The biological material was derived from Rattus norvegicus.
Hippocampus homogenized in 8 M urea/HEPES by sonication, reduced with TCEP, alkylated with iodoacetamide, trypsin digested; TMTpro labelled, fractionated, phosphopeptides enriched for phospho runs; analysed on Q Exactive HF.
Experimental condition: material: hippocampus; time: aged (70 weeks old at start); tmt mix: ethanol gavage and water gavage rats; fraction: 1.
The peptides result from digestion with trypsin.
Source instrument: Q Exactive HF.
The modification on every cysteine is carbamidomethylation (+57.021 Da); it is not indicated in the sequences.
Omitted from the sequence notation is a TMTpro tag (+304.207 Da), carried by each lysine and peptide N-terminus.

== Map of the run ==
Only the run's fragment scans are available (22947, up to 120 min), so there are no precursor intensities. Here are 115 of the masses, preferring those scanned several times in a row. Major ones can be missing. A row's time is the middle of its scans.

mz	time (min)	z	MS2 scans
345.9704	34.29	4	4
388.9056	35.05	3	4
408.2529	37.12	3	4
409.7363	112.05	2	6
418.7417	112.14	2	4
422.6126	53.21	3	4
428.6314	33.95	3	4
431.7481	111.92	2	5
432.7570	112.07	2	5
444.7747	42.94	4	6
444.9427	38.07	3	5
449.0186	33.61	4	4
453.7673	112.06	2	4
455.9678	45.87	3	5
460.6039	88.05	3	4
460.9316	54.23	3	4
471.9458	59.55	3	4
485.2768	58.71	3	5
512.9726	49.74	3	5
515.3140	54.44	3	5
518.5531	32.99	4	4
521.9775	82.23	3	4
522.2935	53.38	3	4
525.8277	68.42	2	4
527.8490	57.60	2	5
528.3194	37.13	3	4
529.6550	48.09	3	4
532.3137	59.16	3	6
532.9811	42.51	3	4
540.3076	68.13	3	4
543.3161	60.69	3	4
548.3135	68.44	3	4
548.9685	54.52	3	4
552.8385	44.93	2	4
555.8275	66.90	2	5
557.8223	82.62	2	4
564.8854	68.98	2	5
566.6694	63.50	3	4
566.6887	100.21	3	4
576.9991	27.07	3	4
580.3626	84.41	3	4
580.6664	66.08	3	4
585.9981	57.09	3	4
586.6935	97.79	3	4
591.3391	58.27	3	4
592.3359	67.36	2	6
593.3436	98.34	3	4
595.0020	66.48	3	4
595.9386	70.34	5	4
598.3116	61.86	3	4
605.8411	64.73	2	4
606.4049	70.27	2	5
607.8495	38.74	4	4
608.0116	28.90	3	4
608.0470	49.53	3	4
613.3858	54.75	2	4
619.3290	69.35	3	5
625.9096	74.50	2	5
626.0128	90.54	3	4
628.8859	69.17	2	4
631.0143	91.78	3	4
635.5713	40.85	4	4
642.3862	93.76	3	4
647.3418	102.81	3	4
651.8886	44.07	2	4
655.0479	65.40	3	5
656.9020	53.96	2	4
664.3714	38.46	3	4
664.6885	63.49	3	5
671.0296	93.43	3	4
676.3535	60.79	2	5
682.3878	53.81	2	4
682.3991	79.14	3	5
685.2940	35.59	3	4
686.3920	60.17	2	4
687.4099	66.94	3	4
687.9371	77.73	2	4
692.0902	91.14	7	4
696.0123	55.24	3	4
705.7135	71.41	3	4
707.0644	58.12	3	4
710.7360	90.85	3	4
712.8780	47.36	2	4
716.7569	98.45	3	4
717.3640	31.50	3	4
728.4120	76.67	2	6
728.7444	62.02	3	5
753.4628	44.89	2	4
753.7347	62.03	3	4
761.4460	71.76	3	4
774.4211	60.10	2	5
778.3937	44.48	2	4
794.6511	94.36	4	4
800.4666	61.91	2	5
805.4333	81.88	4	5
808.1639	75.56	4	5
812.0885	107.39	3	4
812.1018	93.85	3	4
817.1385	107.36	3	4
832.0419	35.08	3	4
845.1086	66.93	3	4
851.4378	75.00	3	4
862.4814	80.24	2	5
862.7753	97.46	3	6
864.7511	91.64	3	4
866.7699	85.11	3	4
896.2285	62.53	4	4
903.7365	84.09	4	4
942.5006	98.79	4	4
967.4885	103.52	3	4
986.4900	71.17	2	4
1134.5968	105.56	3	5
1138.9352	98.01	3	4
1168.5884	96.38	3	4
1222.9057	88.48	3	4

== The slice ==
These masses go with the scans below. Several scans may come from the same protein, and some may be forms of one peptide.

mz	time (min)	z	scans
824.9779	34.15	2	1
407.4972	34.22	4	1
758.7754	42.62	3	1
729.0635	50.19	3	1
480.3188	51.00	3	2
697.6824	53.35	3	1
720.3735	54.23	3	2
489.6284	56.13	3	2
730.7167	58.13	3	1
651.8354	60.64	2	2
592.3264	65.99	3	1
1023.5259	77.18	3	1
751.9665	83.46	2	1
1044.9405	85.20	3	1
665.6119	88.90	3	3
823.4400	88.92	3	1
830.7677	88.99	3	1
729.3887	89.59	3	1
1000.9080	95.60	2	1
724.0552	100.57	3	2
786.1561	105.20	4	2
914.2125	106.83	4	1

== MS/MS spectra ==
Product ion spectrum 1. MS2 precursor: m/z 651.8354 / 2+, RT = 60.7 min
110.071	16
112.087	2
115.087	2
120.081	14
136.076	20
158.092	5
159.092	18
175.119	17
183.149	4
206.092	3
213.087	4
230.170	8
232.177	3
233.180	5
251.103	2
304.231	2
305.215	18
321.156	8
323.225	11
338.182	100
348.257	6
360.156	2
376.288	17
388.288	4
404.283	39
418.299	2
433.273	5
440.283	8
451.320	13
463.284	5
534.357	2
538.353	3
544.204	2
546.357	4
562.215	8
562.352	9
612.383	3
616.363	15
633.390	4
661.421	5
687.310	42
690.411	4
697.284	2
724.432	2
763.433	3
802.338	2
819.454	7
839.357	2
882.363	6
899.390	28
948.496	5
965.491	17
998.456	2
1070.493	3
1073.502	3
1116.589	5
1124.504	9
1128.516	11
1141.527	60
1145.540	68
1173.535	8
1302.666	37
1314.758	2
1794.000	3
Suggested sequence: VPDFSDYR, confident
Peak identities: y1 +R at 175.119, y2 +Y at 338.182, y5 +FSD at 687.310, y6 +D at 802.338, y7 +P at 899.390, b1 +V at 404.283, b3 +PD at 616.363, b4 +F at 763.433, b6 +SD at 965.491, y1-NH3 at 158.092, y2-NH3 at 321.156, y7-NH3 at 882.363, a1 at 376.288, p at 1302.666, int(PD) at 213.087, int(PDF) at 360.156, int(PDFSD) at 562.215, imm(R-NH3) at 112.087, imm(F) at 120.081, imm(Y) at 136.076, intact tag at 305.215

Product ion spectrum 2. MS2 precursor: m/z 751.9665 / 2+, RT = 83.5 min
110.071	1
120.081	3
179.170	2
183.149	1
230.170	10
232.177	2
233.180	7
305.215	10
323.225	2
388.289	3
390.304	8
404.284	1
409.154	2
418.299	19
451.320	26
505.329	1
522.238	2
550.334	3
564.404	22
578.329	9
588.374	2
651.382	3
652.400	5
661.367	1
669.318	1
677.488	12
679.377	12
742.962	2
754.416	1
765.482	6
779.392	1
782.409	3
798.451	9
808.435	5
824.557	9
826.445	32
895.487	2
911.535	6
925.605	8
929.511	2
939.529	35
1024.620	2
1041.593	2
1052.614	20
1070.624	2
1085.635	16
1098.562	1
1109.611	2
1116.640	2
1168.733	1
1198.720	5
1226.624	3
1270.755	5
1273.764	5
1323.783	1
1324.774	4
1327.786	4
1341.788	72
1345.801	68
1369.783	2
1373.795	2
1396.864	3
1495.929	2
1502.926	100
Suggested sequence: LCTFILK, confident
Peak identities: y1 +K at 451.320, y2 +L at 564.404, y3 +I at 677.488, y4 +F at 824.557, y5 +T at 925.605, y6 +C at 1085.635, b1 +L at 418.299, b2 +C at 578.329, b3 +T at 679.377, b4 +F at 826.445, b5 +I at 939.529, b6 +L at 1052.614, b3-H2O at 661.367, b4-H2O at 808.435, a1 at 390.304, a2 at 550.334, a3 at 651.382, a4 at 798.451, a5 at 911.535, a6 at 1024.620, p-H2O++ at 742.962, p at 1502.926, int(CTF) at 409.154, int(CTFI) at 522.238, imm(F) at 120.081, intact tag at 305.215

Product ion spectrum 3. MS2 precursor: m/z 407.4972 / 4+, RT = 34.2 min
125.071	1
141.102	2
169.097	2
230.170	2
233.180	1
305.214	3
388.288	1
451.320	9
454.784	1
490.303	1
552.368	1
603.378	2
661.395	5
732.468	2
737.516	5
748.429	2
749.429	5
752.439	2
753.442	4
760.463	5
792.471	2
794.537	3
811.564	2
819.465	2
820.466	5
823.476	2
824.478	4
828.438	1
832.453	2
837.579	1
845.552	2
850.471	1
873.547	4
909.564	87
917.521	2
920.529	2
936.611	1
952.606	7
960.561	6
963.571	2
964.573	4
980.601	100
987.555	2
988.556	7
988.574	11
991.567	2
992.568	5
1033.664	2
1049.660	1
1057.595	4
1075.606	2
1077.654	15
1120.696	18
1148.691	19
Suggested sequence: RAEVLDSTK, fairly confident
Peak identities: y1 +K at 451.320, y2 +T at 552.368, b3 +RAE at 661.395, b4 +V at 760.463, b5 +L at 873.547, b6 +D at 988.574, b7 +S at 1075.606, b7-H2O at 1057.595, a4 at 732.468, a5 at 845.552, intact tag at 305.214

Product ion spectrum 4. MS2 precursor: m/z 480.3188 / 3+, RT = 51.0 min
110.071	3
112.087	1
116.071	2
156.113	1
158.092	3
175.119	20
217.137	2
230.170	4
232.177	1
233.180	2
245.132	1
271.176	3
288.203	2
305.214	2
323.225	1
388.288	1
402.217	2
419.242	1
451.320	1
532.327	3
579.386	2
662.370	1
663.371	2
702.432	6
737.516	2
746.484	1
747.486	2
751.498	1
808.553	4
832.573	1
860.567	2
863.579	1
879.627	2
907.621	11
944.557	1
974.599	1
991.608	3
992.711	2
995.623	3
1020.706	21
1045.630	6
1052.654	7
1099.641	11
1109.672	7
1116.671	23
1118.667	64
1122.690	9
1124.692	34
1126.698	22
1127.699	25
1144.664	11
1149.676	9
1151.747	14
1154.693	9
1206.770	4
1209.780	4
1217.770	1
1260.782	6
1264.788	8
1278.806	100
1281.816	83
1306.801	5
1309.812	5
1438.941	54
Suggested sequence: KAVLMIR, fairly confident
Peak identities: y1 +R at 175.119, y2 +I at 288.203, y3 +M at 419.242, y4 +L at 532.327, y6 +AV at 702.432, b1 +K at 737.516, b2 +A at 808.553, b3 +V at 907.621, b4 +L at 1020.706, b5 +M at 1151.747, y1-NH3 at 158.092, y2-NH3 at 271.176, y3-NH3 at 402.217, a3 at 879.627, a4 at 992.711, p at 1438.941, imm(R-NH3) at 112.087, intact tag at 305.214

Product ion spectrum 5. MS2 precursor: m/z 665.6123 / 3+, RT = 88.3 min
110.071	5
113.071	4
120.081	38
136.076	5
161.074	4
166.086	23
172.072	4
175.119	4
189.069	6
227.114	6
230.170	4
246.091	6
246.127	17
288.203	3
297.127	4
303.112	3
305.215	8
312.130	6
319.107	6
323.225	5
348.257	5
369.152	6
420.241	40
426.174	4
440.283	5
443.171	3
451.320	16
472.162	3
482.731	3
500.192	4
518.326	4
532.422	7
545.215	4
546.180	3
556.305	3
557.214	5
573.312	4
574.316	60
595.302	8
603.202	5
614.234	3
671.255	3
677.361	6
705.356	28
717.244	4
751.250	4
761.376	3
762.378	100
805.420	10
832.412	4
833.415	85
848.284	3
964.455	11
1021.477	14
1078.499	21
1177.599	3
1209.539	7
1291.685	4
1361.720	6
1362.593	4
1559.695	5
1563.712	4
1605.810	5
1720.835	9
Suggested sequence: DPGMGAMGGMGGGM[Oxidation]GGGMF, fairly confident; or DPGMGAMGGMGGGMGGGM[Oxidation]F, doubtful
Positional isomers that this scan does not fully resolve.
Peak identities (best match): y1 +F at 166.086, y2 +M at 297.127, b1 +D at 420.241, b3 +PG at 574.316, b4 +M at 705.356, b5 +G at 762.378, b6 +A at 833.415, b7 +M at 964.455, b8 +G at 1021.477, b9 +G at 1078.499, b10 +M at 1209.539, b3-H2O at 556.305, b13-H2O at 1362.593, a4 at 677.361, a6 at 805.420, int(GM-CO) at 161.074, int(GGG) at 172.072, int(GM) at 189.069, int(GMG) at 246.091, int(GGMG) at 303.112, int(GGGM[Oxidation]) at 319.107, imm(F) at 120.081, intact tag at 305.215

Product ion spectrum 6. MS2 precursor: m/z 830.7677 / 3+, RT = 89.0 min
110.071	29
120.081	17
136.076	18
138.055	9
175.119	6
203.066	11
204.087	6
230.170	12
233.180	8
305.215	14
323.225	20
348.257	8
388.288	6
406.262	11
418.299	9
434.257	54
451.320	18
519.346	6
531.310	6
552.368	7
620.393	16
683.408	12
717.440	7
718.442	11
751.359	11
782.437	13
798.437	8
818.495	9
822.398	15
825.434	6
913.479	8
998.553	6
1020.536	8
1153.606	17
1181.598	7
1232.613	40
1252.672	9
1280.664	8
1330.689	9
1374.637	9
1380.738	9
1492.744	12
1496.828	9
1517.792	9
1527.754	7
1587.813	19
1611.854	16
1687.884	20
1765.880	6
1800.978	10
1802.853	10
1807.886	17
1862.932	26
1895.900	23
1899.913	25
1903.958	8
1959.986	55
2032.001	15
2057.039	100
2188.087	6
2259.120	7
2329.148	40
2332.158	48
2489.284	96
Suggested sequence: EPPPGMFVVPDTVDMTK with a sodium ion in place of a proton (+21.982 Da); the site is not settled, fairly confident
Peak identities: y1 +K at 451.320, y2 +T at 552.368, y3 +M at 683.408, y4 +D at 798.437, y6 +TV at 998.553, y8 +PD[Cation:Na] at 1232.613, y13 at 1765.880, y14 +P at 1862.932, y15 +P at 1959.986, y16 +P at 2057.039, b1 +E at 434.257, b2 +P at 531.310, b5 +PPG at 782.437, b6 +M at 913.479, b11 at 1492.744, b14 +TVD at 1807.886, a1 at 406.262, imm(F) at 120.081, intact tag at 305.215

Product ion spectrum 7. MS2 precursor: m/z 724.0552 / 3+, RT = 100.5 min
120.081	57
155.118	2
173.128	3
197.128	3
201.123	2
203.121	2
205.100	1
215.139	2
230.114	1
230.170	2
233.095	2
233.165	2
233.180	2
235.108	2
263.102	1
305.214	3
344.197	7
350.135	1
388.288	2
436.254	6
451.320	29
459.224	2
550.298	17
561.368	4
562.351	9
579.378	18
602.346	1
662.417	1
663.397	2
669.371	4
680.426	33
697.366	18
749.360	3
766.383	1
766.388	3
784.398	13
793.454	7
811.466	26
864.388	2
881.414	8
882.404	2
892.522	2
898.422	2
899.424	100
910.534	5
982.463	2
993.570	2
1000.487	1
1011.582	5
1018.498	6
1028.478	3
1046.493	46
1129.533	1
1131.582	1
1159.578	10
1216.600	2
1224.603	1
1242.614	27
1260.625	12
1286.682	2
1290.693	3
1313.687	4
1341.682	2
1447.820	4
Suggested sequence: MNFSDFLTVMTQK, confident
Peak identities: y1 +K at 451.320, y2 +Q at 579.378, y3 +T at 680.426, y4 +M at 811.466, y5 +V at 910.534, y6 +T at 1011.582, b1 +M at 436.254, b2 +N at 550.298, b3 +F at 697.366, b4 +S at 784.398, b5 +D at 899.424, b6 +F at 1046.493, b7 +L at 1159.578, b8 +T at 1260.625, y2-H2O at 561.368, y2-NH3 at 562.351, y3-H2O at 662.417, y3-NH3 at 663.397, y4-H2O at 793.454, y5-H2O at 892.522, y6-H2O at 993.570, b4-H2O at 766.388, b5-H2O at 881.414, b5-NH3 at 882.404, b6-H2O at 1028.478, b8-H2O at 1242.614, b9-H2O at 1341.682, a3 at 669.371, a6 at 1018.498, a7 at 1131.582, int(TV-CO) at 173.128, int(LT-H2O) at 197.128, int(TV) at 201.123, int(MT-CO) at 205.100, int(LT) at 215.139, int(TQ) at 230.114, int(MT) at 233.095, int(FS) at 235.108, int(DF) at 263.102, int(FSD) at 350.135, imm(F) at 120.081, intact tag at 305.214

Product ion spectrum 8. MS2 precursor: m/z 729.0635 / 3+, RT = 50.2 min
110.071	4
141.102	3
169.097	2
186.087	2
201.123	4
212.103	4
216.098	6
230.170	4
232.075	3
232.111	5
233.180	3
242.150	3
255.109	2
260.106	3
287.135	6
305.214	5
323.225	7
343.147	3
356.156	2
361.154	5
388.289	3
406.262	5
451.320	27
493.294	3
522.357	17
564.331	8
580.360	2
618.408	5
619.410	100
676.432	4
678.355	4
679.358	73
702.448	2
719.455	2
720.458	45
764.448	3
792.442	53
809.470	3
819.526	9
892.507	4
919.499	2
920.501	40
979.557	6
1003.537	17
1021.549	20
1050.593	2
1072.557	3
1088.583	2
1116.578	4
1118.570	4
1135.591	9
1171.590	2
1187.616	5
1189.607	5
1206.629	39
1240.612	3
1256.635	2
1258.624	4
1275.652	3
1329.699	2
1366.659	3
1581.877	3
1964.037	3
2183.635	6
Suggested sequence: TSADLQTNACVTPAK, confident
Peak identities: y1 +K at 451.320, y2 +A at 522.357, y3 +P at 619.410, y4 +T at 720.458, y5 +V at 819.526, y6 +C at 979.557, y7 +A at 1050.593, b1 +T at 406.262, b2 +S at 493.294, b3 +A at 564.331, b4 +D at 679.358, b5 +L at 792.442, b6 +Q at 920.501, b7 +T at 1021.549, b8 +N at 1135.591, b9 +A at 1206.629, b10 +C at 1366.659, y4-H2O at 702.448, b7-H2O at 1003.537, b8-NH3 at 1118.570, b9-NH3 at 1189.607, a5 at 764.448, a6 at 892.507, int(PA-CO) at 141.102, int(PA) at 169.097, int(NA) at 186.087, int(VT) at 201.123, int(TN) at 216.098, int(AC) at 232.075, int(CV-CO) at 232.111, int(LQ) at 242.150, int(CV) at 260.106, int(TNA) at 287.135, int(CVT) at 361.154, intact tag at 305.214

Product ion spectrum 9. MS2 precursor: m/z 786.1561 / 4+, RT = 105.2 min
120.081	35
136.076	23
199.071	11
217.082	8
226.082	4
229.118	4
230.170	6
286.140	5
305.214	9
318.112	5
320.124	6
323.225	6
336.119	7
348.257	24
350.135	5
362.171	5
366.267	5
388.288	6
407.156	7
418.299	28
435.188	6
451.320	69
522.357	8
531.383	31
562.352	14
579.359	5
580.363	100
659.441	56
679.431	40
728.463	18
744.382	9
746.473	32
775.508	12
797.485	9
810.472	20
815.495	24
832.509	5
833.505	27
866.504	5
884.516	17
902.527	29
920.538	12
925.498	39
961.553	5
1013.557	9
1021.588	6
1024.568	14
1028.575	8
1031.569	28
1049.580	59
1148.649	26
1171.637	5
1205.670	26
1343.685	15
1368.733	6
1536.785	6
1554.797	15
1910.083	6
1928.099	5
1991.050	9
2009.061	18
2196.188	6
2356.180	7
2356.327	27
Suggested sequence: ILQSSSEVGYDAMLGDFVN[Deamidated]MVEK, confident
Peak identities: y1 +K at 451.320, y2 +E at 580.363, y3 +V at 679.431, y4 +M at 810.472, y5 +N[Deamidated] at 925.498, y6 +V at 1024.568, y7 +F at 1171.637, y9 +GD at 1343.685, b1 +I at 418.299, b2 +L at 531.383, b3 +Q at 659.441, b4 +S at 746.473, b5 +S at 833.505, b6 +S at 920.538, b7 +E at 1049.580, b8 +V at 1148.649, b9 +G at 1205.670, b10 +Y at 1368.733, b12 +DA at 1554.797, y2-H2O at 562.352, b4-H2O at 728.463, b5-H2O at 815.495, b6-H2O at 902.527, b7-H2O at 1031.569, b12-H2O at 1536.785, a7 at 1021.588, int(SE-H2O) at 199.071, int(SE) at 217.082, int(EV) at 229.118, int(EVG) at 286.140, int(DAM) at 318.112, int(GDF) at 320.124, int(GYD) at 336.119, int(YDA) at 350.135, int(DFV) at 362.171, int(GYDA) at 407.156, int(VGYD) at 435.188, imm(F) at 120.081, imm(Y) at 136.076, intact tag at 305.214

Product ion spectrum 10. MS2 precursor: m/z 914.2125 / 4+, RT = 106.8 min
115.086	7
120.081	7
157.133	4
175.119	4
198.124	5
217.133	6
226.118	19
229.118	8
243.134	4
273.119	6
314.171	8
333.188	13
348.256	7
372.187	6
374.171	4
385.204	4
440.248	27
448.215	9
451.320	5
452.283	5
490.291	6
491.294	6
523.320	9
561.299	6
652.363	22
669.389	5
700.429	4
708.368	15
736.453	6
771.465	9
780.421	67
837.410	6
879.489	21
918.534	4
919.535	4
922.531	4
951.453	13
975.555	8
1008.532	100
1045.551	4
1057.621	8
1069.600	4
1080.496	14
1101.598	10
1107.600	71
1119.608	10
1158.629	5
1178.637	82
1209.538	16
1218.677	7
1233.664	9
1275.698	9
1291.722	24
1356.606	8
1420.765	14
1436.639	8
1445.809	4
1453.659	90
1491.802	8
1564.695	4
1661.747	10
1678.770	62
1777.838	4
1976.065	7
Suggested sequence: FAEQVEVAIEALSANVPQPFEENEFIDASR, confident
Peak identities: y1 +R at 175.119, y3 +AS at 333.188, y4 +D at 448.215, y5 +I at 561.299, y6 +F at 708.368, y7 +E at 837.410, y8 +N at 951.453, y9 +E at 1080.496, y10 +E at 1209.538, y11 +F at 1356.606, y12 +P at 1453.659, y14 +PQ at 1678.770, y15 +V at 1777.838, b1 +F at 452.283, b2 +A at 523.320, b3 +E at 652.363, b4 +Q at 780.421, b5 +V at 879.489, b6 +E at 1008.532, b7 +V at 1107.600, b8 +A at 1178.637, b9 +I at 1291.722, b10 +E at 1420.765, b11 +A at 1491.802, b16 at 1976.065, y12-NH3 at 1436.639, y13-NH3 at 1564.695, y14-NH3 at 1661.747, int(PQ-CO) at 198.124, int(PQ) at 226.118, int(VE) at 229.118, int(IE) at 243.134, int(SAN) at 273.119, int(AIE) at 314.171, int(SANV) at 372.187, int(PFE) at 374.171, imm(F) at 120.081

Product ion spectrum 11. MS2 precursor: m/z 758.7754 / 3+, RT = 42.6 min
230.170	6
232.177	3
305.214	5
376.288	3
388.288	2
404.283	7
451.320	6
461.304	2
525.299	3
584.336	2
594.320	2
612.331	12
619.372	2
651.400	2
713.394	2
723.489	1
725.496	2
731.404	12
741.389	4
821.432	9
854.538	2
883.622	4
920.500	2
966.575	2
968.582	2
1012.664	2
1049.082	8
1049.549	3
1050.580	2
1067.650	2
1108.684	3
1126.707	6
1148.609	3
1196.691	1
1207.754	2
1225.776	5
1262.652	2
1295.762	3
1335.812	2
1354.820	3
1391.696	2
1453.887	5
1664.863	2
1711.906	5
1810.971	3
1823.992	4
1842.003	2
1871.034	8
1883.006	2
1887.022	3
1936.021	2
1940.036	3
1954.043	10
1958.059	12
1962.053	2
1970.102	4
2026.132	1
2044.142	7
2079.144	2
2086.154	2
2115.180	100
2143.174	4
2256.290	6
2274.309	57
Suggested sequence: VGGTSDVEVNEKK, confident
Peak identities: y1 +K at 451.320, y2 +K at 883.622, y3 +E at 1012.664, y4 +N at 1126.707, y5 +V at 1225.776, y6 +E at 1354.820, y7 +V at 1453.887, y12 at 1871.034, b1 +V at 404.283, b2 +G at 461.304, b4 +GT at 619.372, b6 +SD at 821.432, b7 +V at 920.500, b8 +E at 1049.549, b9 +V at 1148.609, b10 +N at 1262.652, b11 +E at 1391.696, b12 +K at 1823.992, y5-H2O at 1207.754, a1 at 376.288, p at 2274.309, intact tag at 305.214

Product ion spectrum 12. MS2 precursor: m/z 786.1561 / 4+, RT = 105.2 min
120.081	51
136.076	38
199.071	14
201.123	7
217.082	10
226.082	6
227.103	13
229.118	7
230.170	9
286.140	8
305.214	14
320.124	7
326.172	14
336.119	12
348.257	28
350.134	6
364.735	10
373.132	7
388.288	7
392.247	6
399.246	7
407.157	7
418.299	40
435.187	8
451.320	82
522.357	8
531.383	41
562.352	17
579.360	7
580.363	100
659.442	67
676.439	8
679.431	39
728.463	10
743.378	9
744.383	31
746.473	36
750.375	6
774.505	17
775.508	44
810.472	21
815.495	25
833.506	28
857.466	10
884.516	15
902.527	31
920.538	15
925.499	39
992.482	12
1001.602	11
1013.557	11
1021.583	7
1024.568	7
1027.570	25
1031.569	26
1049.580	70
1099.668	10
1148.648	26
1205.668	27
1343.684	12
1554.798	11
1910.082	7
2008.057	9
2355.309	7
The same precursor as scan 9 and at about the same time. The peaks in common include that scan's b12, y1, y2, y3, y4, y5, y6 and y9.
Suggested sequence: ILQSSSEVGYDAMLGDFVN[Deamidated]MVEK, confident
Peak identities: y1 +K at 451.320, y2 +E at 580.363, y3 +V at 679.431, y4 +M at 810.472, y5 +N[Deamidated] at 925.499, y6 +V at 1024.568, y9 +GDF at 1343.684, b1 +I at 418.299, b2 +L at 531.383, b3 +Q at 659.442, b4 +S at 746.473, b5 +S at 833.506, b6 +S at 920.538, b7 +E at 1049.580, b8 +V at 1148.648, b9 +G at 1205.668, b12 +YDA at 1554.798, y2-H2O at 562.352, b4-H2O at 728.463, b5-H2O at 815.495, b6-H2O at 902.527, b7-H2O at 1031.569, a7 at 1021.583, int(SE-H2O) at 199.071, int(EV-CO) at 201.123, int(SE) at 217.082, int(EV) at 229.118, int(EVG) at 286.140, int(GDF) at 320.124, int(GYD) at 336.119, int(YDA) at 350.134, int(GYDA) at 407.157, int(VGYD) at 435.187, imm(F) at 120.081, imm(Y) at 136.076, intact tag at 305.214

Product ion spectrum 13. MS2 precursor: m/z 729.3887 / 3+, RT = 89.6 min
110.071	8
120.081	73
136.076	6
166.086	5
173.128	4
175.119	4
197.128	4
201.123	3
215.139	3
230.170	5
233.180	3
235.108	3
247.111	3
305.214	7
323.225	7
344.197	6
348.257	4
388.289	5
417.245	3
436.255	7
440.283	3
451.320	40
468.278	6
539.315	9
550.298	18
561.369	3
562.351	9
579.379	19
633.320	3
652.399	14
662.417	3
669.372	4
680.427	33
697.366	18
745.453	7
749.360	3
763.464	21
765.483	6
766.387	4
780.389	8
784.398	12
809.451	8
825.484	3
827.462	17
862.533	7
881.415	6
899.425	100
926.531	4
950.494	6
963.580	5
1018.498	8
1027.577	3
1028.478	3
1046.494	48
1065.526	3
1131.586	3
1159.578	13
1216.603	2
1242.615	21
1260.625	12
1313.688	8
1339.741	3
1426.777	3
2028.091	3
Against scan 7, this peptide measures about 16.00 Da heavier. Recurring here: that scan's b4, b5, b6, b7, b8, y1, y2 and y3. Shifted by that mass: that scan's y4 to 827.462, y5 to 926.531, y6 to 1027.577.
Suggested sequence: MNFSDFLTVM[Oxidation]TQK, confident
Peak identities: y1 +K at 451.320, y2 +Q at 579.379, y3 +T at 680.427, y4 +M[Oxidation] at 827.462, y5 +V at 926.531, y6 +T at 1027.577, b1 +M at 436.255, b2 +N at 550.298, b3 +F at 697.366, b4 +S at 784.398, b5 +D at 899.425, b6 +F at 1046.494, b7 +L at 1159.578, b8 +T at 1260.625, y2-H2O at 561.369, y2-NH3 at 562.351, y3-H2O at 662.417, y4-CH4SO at 763.464, y4-H2O at 809.451, y5-CH4SO at 862.533, y6-CH4SO at 963.580, b4-H2O at 766.387, b5-H2O at 881.415, b6-H2O at 1028.478, b8-H2O at 1242.615, a3 at 669.372, a6 at 1018.498, a7 at 1131.586, int(TV-CO) at 173.128, int(LT-H2O) at 197.128, int(TV) at 201.123, int(LT) at 215.139, int(FS) at 235.108, int(VM[Oxidation]) at 247.111, imm(F) at 120.081, intact tag at 305.214

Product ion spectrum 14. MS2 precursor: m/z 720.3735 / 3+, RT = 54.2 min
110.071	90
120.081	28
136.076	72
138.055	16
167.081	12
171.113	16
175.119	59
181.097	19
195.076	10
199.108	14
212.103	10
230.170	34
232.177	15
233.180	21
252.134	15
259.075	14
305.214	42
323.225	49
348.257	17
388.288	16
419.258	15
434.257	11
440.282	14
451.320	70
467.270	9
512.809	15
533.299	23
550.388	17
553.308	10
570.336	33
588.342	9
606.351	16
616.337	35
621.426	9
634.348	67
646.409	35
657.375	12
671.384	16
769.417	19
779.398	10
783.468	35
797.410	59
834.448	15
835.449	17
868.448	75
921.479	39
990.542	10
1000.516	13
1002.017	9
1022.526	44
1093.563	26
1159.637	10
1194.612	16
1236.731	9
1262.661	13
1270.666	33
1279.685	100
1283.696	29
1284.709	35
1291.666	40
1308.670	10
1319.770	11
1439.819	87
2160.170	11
Suggested sequence: NNTYAPTATSYTPNLAR, confident
Peak identities: y1 +R at 175.119, y5 at 570.336, y6 +T at 671.384, y7 +Y at 834.448, y8 +S at 921.479, y9 +T at 1022.526, y10 +A at 1093.563, y11 +T at 1194.612, y12 +P at 1291.666, b1 +N at 419.258, b2 +N at 533.299, b3 +T at 634.348, b4 +Y at 797.410, b5 +A at 868.448, y5-NH3 at 553.308, b3-H2O at 616.337, b4-H2O at 779.398, a3 at 606.351, a4 at 769.417, imm(Y) at 136.076, intact tag at 305.214

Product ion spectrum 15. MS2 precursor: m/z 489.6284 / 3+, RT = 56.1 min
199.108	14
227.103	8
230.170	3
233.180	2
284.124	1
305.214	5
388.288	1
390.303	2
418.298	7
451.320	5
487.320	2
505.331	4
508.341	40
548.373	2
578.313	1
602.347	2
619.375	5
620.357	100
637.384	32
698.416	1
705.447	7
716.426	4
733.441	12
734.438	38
Suggested sequence: LSDIPEGK, confident
Peak identities: y1 +K at 451.320, y2 +G at 508.341, y3 +E at 637.384, y4 +P at 734.438, b1 +L at 418.298, b2 +S at 505.331, b3 +D at 620.357, b4 +I at 733.441, y3-H2O at 619.375, y4-H2O at 716.426, b2-H2O at 487.320, b3-H2O at 602.347, a1 at 390.303, a4 at 705.447, int(PE-CO) at 199.108, int(PE) at 227.103, int(PEG) at 284.124, intact tag at 305.214

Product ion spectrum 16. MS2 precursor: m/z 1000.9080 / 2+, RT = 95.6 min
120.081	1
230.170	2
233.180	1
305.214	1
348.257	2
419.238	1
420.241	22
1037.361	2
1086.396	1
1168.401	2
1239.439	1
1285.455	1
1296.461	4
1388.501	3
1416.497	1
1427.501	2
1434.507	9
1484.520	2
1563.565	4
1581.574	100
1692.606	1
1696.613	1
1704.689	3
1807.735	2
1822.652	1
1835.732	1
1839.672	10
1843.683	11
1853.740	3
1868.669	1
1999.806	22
Suggested sequence: unassigned

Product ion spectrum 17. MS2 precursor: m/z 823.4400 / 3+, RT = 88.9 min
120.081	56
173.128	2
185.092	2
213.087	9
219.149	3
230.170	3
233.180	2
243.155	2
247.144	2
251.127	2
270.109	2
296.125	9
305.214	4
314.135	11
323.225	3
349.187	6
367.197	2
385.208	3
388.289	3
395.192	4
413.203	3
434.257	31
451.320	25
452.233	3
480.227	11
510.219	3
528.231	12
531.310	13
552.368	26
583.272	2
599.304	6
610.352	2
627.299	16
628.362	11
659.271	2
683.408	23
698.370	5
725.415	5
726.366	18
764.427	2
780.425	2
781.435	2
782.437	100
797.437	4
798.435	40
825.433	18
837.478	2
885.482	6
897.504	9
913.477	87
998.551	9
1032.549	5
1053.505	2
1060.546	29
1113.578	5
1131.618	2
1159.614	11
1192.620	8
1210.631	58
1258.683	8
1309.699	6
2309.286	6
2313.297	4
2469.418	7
Against scan 6, this peptide measures about 21.98 Da lighter. Recurring here: that scan's b2, b5, b6, y1, y2, y3, y4 and y6. Shifted by that mass: scan 6's y8 to 1210.631.
Suggested sequence: EPPPGMFVVPDTVDMTK, confident
Peak identities: y1 +K at 451.320, y2 +T at 552.368, y3 +M at 683.408, y4 +D at 798.435, y5 +V at 897.504, y6 +T at 998.551, y7 +D at 1113.578, y8 +P at 1210.631, y9 +V at 1309.699, b1 +E at 434.257, b2 +P at 531.310, b3 +P at 628.362, b4 +P at 725.415, b5 +G at 782.437, b6 +M at 913.477, b7 +F at 1060.546, b8 +V at 1159.614, b9 +V at 1258.683, y4-H2O at 780.425, y8-H2O at 1192.620, b3-H2O at 610.352, b5-H2O at 764.427, a6 at 885.482, a7 at 1032.549, a8 at 1131.618, int(PD-CO) at 185.092, int(PD) at 213.087, int(FV-CO) at 219.149, int(FV) at 247.144, int(PDT-H2O) at 296.125, int(PDT) at 314.135, int(PPPG) at 349.187, int(VPDT) at 413.203, int(PPPGM) at 480.227, int(PDTVD) at 528.231, int(PPPGMF) at 627.299, int(PDTVDM) at 659.271, imm(F) at 120.081, intact tag at 305.214

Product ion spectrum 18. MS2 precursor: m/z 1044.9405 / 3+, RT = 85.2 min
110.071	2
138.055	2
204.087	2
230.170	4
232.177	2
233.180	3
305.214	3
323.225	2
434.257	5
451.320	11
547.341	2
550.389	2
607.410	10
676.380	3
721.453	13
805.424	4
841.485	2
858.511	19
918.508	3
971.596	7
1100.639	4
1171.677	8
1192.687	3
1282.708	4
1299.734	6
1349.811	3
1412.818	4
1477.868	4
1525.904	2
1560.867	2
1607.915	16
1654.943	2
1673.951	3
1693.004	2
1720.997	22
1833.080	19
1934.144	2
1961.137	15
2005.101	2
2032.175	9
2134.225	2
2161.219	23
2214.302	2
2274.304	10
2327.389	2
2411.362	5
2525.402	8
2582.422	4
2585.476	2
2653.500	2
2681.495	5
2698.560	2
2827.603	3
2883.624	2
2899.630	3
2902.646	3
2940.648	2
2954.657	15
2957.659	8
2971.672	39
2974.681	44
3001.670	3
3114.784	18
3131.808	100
Suggested sequence: EIEELKQELIQAEIHNGVK, confident
Peak identities: y1 +K at 451.320, y2 +V at 550.389, y3 +G at 607.410, y4 +N at 721.453, y5 +H at 858.511, y6 +I at 971.596, y7 +E at 1100.639, y8 +A at 1171.677, y9 +Q at 1299.734, y10 +I at 1412.818, y11 +L at 1525.904, y12 +E at 1654.943, b1 +E at 434.257, b2 +I at 547.341, b3 +E at 676.380, b4 +E at 805.424, b5 +L at 918.508, b8 +KQE at 1607.915, b9 +L at 1720.997, y5-NH3 at 841.485, y9-NH3 at 1282.708, a9 at 1693.004, imm(H) at 110.071, intact tag at 305.214

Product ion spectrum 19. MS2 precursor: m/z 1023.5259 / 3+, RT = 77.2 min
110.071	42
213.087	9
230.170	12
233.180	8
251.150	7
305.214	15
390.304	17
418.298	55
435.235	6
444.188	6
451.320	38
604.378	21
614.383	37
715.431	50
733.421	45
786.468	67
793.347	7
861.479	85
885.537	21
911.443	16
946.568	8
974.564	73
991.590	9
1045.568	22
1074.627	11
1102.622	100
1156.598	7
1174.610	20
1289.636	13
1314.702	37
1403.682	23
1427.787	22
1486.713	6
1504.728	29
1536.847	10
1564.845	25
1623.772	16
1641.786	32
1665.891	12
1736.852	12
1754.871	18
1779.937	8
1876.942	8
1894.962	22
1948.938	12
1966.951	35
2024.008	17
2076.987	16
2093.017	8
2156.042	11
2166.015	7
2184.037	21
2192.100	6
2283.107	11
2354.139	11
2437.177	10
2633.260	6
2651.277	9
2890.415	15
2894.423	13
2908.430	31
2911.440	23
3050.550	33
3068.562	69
Suggested sequence: IWEQIQPDLHTNDECVATYK, confident
Peak identities: y1 +K at 451.320, y2 +Y at 614.383, y3 +T at 715.431, y4 +A at 786.468, y5 +V at 885.537, y6 +C at 1045.568, y7 +E at 1174.610, y8 +D at 1289.636, y9 +N at 1403.682, y10 +T at 1504.728, y11 +H at 1641.786, y12 +L at 1754.871, y14 +PD at 1966.951, y19 at 2651.277, b1 +I at 418.298, b2 +W at 604.378, b3 +E at 733.421, b4 +Q at 861.479, b5 +I at 974.564, b6 +Q at 1102.622, b8 +PD at 1314.702, b9 +L at 1427.787, b10 +H at 1564.845, b11 +T at 1665.891, b12 +N at 1779.937, b13 +D at 1894.962, b14 +E at 2024.008, b15 +C at 2184.037, b16 +V at 2283.107, b17 +A at 2354.139, y7-H2O at 1156.598, y10-H2O at 1486.713, y11-H2O at 1623.772, y12-H2O at 1736.852, y14-H2O at 1948.938, y15-H2O at 2076.987, y19-H2O at 2633.260, b13-H2O at 1876.942, b15-H2O at 2166.015, b18-H2O at 2437.177, a1 at 390.304, a5 at 946.568, a6 at 1074.627, a10 at 1536.847, a15 at 2156.042, p at 3068.562, int(PD) at 213.087, int(LH) at 251.150, int(WEQ) at 444.188, imm(H) at 110.071, intact tag at 305.214

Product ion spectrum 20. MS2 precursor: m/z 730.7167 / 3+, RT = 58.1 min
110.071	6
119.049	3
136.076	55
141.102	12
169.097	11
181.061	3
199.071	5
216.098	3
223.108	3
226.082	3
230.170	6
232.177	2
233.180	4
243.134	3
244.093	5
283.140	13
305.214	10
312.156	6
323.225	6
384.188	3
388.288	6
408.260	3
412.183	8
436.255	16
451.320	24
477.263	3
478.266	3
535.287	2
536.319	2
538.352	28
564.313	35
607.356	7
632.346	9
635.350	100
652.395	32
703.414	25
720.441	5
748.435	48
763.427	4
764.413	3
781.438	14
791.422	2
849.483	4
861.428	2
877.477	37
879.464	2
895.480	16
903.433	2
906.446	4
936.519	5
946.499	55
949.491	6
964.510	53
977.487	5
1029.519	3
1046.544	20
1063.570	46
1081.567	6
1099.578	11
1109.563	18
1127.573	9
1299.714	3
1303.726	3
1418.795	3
Suggested sequence: MQALESYPANENSK, confident
Peak identities: y1 +K at 451.320, y2 +S at 538.352, y3 +N at 652.395, y4 +E at 781.438, y5 +N at 895.480, y7 +PA at 1063.570, b1 +M at 436.255, b2 +Q at 564.313, b3 +A at 635.350, b4 +L at 748.435, b5 +E at 877.477, b6 +S at 964.510, b7 +Y at 1127.573, y4-H2O at 763.427, y4-NH3 at 764.413, y6-NH3 at 949.491, y7-NH3 at 1046.544, b6-H2O at 946.499, b7-H2O at 1109.563, a1 at 408.260, a2 at 536.319, a3 at 607.356, a4 at 720.441, a5 at 849.483, a6 at 936.519, a7 at 1099.578, int(PA-CO) at 141.102, int(PA) at 169.097, int(NE-CO) at 216.098, int(NE-H2O) at 226.082, int(LE) at 243.134, int(NE) at 244.093, int(PAN) at 283.140, int(PANE) at 412.183, imm(Y) at 136.076, intact tag at 305.214

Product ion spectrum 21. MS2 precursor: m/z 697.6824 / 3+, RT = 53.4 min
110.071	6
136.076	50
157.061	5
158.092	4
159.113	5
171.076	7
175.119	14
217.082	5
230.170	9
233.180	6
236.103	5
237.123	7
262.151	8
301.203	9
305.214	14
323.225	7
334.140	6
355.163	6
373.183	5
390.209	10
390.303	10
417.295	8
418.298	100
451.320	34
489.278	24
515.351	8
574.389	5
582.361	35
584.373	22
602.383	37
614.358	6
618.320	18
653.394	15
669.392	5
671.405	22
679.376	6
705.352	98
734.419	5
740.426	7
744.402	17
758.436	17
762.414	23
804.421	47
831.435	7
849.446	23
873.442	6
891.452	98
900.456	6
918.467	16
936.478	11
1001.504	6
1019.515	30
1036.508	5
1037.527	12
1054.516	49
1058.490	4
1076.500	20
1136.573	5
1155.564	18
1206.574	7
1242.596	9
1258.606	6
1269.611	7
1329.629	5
Suggested sequence: LPSCSSTYSVSEVQSR, confident
Peak identities: y1 +R at 175.119, y2 +S at 262.151, y3 +Q at 390.209, y4 +V at 489.278, y5 +E at 618.320, y6 +S at 705.352, y7 +V at 804.421, y8 +S at 891.452, y9 +Y at 1054.516, y10 +T at 1155.564, y11 +S at 1242.596, y12 +S at 1329.629, b1 +L at 418.298, b2 +P at 515.351, b3 +S at 602.383, b4 +C at 762.414, b5 +S at 849.446, b6 +S at 936.478, b7 +T at 1037.527, y1-NH3 at 158.092, y3-NH3 at 373.183, y8-H2O at 873.442, y9-H2O at 1036.508, b3-H2O at 584.373, b4-H2O at 744.402, b5-H2O at 831.435, b6-H2O at 918.467, b7-H2O at 1019.515, b9-H2O at 1269.611, a1 at 390.303, a3 at 574.389, a4 at 734.419, int(SE) at 217.082, imm(Y) at 136.076, intact tag at 305.214

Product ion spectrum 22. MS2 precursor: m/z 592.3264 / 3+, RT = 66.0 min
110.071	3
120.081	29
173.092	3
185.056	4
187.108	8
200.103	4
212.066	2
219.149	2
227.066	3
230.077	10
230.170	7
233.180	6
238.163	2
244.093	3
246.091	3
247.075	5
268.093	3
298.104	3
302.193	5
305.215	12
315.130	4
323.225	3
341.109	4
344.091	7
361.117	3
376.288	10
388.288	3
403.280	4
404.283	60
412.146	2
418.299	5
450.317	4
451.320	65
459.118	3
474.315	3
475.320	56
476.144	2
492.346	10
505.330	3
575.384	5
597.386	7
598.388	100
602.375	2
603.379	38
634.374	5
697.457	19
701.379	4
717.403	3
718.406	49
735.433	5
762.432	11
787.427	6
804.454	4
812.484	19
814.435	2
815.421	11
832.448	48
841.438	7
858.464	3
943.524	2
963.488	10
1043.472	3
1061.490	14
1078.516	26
Suggested sequence: VAQDNMDVFK, confident
Peak identities: y1 +K at 451.320, y2 +F at 598.388, y3 +V at 697.457, y4 +D at 812.484, y5 +M at 943.524, b1 +V at 404.283, b2 +A at 475.320, b3 +Q at 603.379, b4 +D at 718.406, b5 +N at 832.448, b6 +M at 963.488, b7 +D at 1078.516, b4-NH3 at 701.379, b5-H2O at 814.435, b5-NH3 at 815.421, b7-NH3 at 1061.490, a1 at 376.288, a3 at 575.384, a5 at 804.454, int(AQ) at 200.103, int(DN) at 230.077, int(QD) at 244.093, int(NM) at 246.091, int(MD) at 247.075, int(AQD) at 315.130, int(DNM) at 361.117, int(DNMD) at 476.144, imm(F) at 120.081, intact tag at 305.215

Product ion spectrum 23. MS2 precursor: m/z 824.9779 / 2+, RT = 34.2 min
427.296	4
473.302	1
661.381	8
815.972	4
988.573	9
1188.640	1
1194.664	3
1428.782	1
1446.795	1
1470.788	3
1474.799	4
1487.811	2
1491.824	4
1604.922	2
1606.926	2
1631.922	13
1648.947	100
Suggested sequence: RAEVLDSTK and a sodium ion in place of a proton (+21.982 Da), position not fixed by the fragments, tentative
Peak identities: y6 at 988.573, y8 +AE at 1188.640, p-H2O++ at 815.972, p at 1648.947

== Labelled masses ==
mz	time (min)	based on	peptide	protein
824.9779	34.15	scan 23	RAEVLDSTK with a sodium ion in place of a proton (+21.982 Da); the site is not settled (only a guess)	Uqcrfs1, if the peptide is right
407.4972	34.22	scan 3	RAEVLDSTK	Uqcrfs1
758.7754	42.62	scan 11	VGGTSDVEVNEKK	Hspd1
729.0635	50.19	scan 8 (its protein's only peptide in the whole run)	TSADLQTNACVTPAK	As3mt (rests on one peptide)
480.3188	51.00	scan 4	KAVLMIR	Ctnna2
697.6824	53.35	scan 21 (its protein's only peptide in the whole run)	LPSCSSTYSVSEVQSR	Gphn (rests on one peptide)
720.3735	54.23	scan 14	NNTYAPTATSYTPNLAR	Gabra1
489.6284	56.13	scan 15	LSDIPEGK	Uqcrfs1
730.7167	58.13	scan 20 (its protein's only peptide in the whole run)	MQALESYPANENSK	Rnmt (rests on one peptide)
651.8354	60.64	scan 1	VPDFSDYR	Uqcrfs1
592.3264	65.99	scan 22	VAQDNMDVFK	Ctnna2
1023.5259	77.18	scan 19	IWEQIQPDLHTNDECVATYK	Aimp1
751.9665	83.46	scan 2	LCTFILK	Eif5
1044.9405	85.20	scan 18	EIEELKQELIQAEIHNGVK	Aimp1
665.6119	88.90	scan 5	DPGMGAMGGMGGGM[Oxidation]GGGMF (site uncertain)	Hspd1
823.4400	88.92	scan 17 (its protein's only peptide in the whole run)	EPPPGMFVVPDTVDMTK	Ube2z (rests on one peptide)
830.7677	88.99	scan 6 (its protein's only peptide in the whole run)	EPPPGMFVVPDTVDMTK plus a sodium ion in place of a proton (+21.982 Da), site not determined	Ube2z (rests on one peptide)
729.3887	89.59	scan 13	MNFSDFLTVM[Oxidation]TQK	Cetn2
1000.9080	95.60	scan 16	not assigned	-
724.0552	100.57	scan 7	MNFSDFLTVMTQK	Cetn2
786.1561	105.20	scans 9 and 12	ILQSSSEVGYDAMLGDFVN[Deamidated]MVEK	Hspd1
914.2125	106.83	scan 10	FAEQVEVAIEALSANVPQPFEENEFIDASR	Ctnna2

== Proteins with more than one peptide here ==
- Scans 1, 3 and 15: 3 peptides of Cytochrome b-c1 complex subunit Rieske, mitochondrial (Uqcrfs1, P20788). These scans cover residues 85-101 and 156-163 of its 274 residues. Scan 23 may belong here too.
- Scans 4, 10 and 22: 3 peptides of Catenin alpha-2 (Ctnna2, A0ABK0LEF9). These scans cover residues 490-499, 598-627 and 638-644 of its 918 residues.
- Scans 5, 9, 11 and 12: 3 peptides of 60 kDa heat shock protein, mitochondrial (Hspd1, P63039). These scans cover residues 406-418, 494-516 and 555-573 of its 573 residues.
- Scans 18 and 19: 2 peptides of Aminoacyl tRNA synthetase complex-interacting multifunctional protein 1 (Aimp1, Q4G079). These scans cover residues 73-91 and 279-298 of its 321 residues.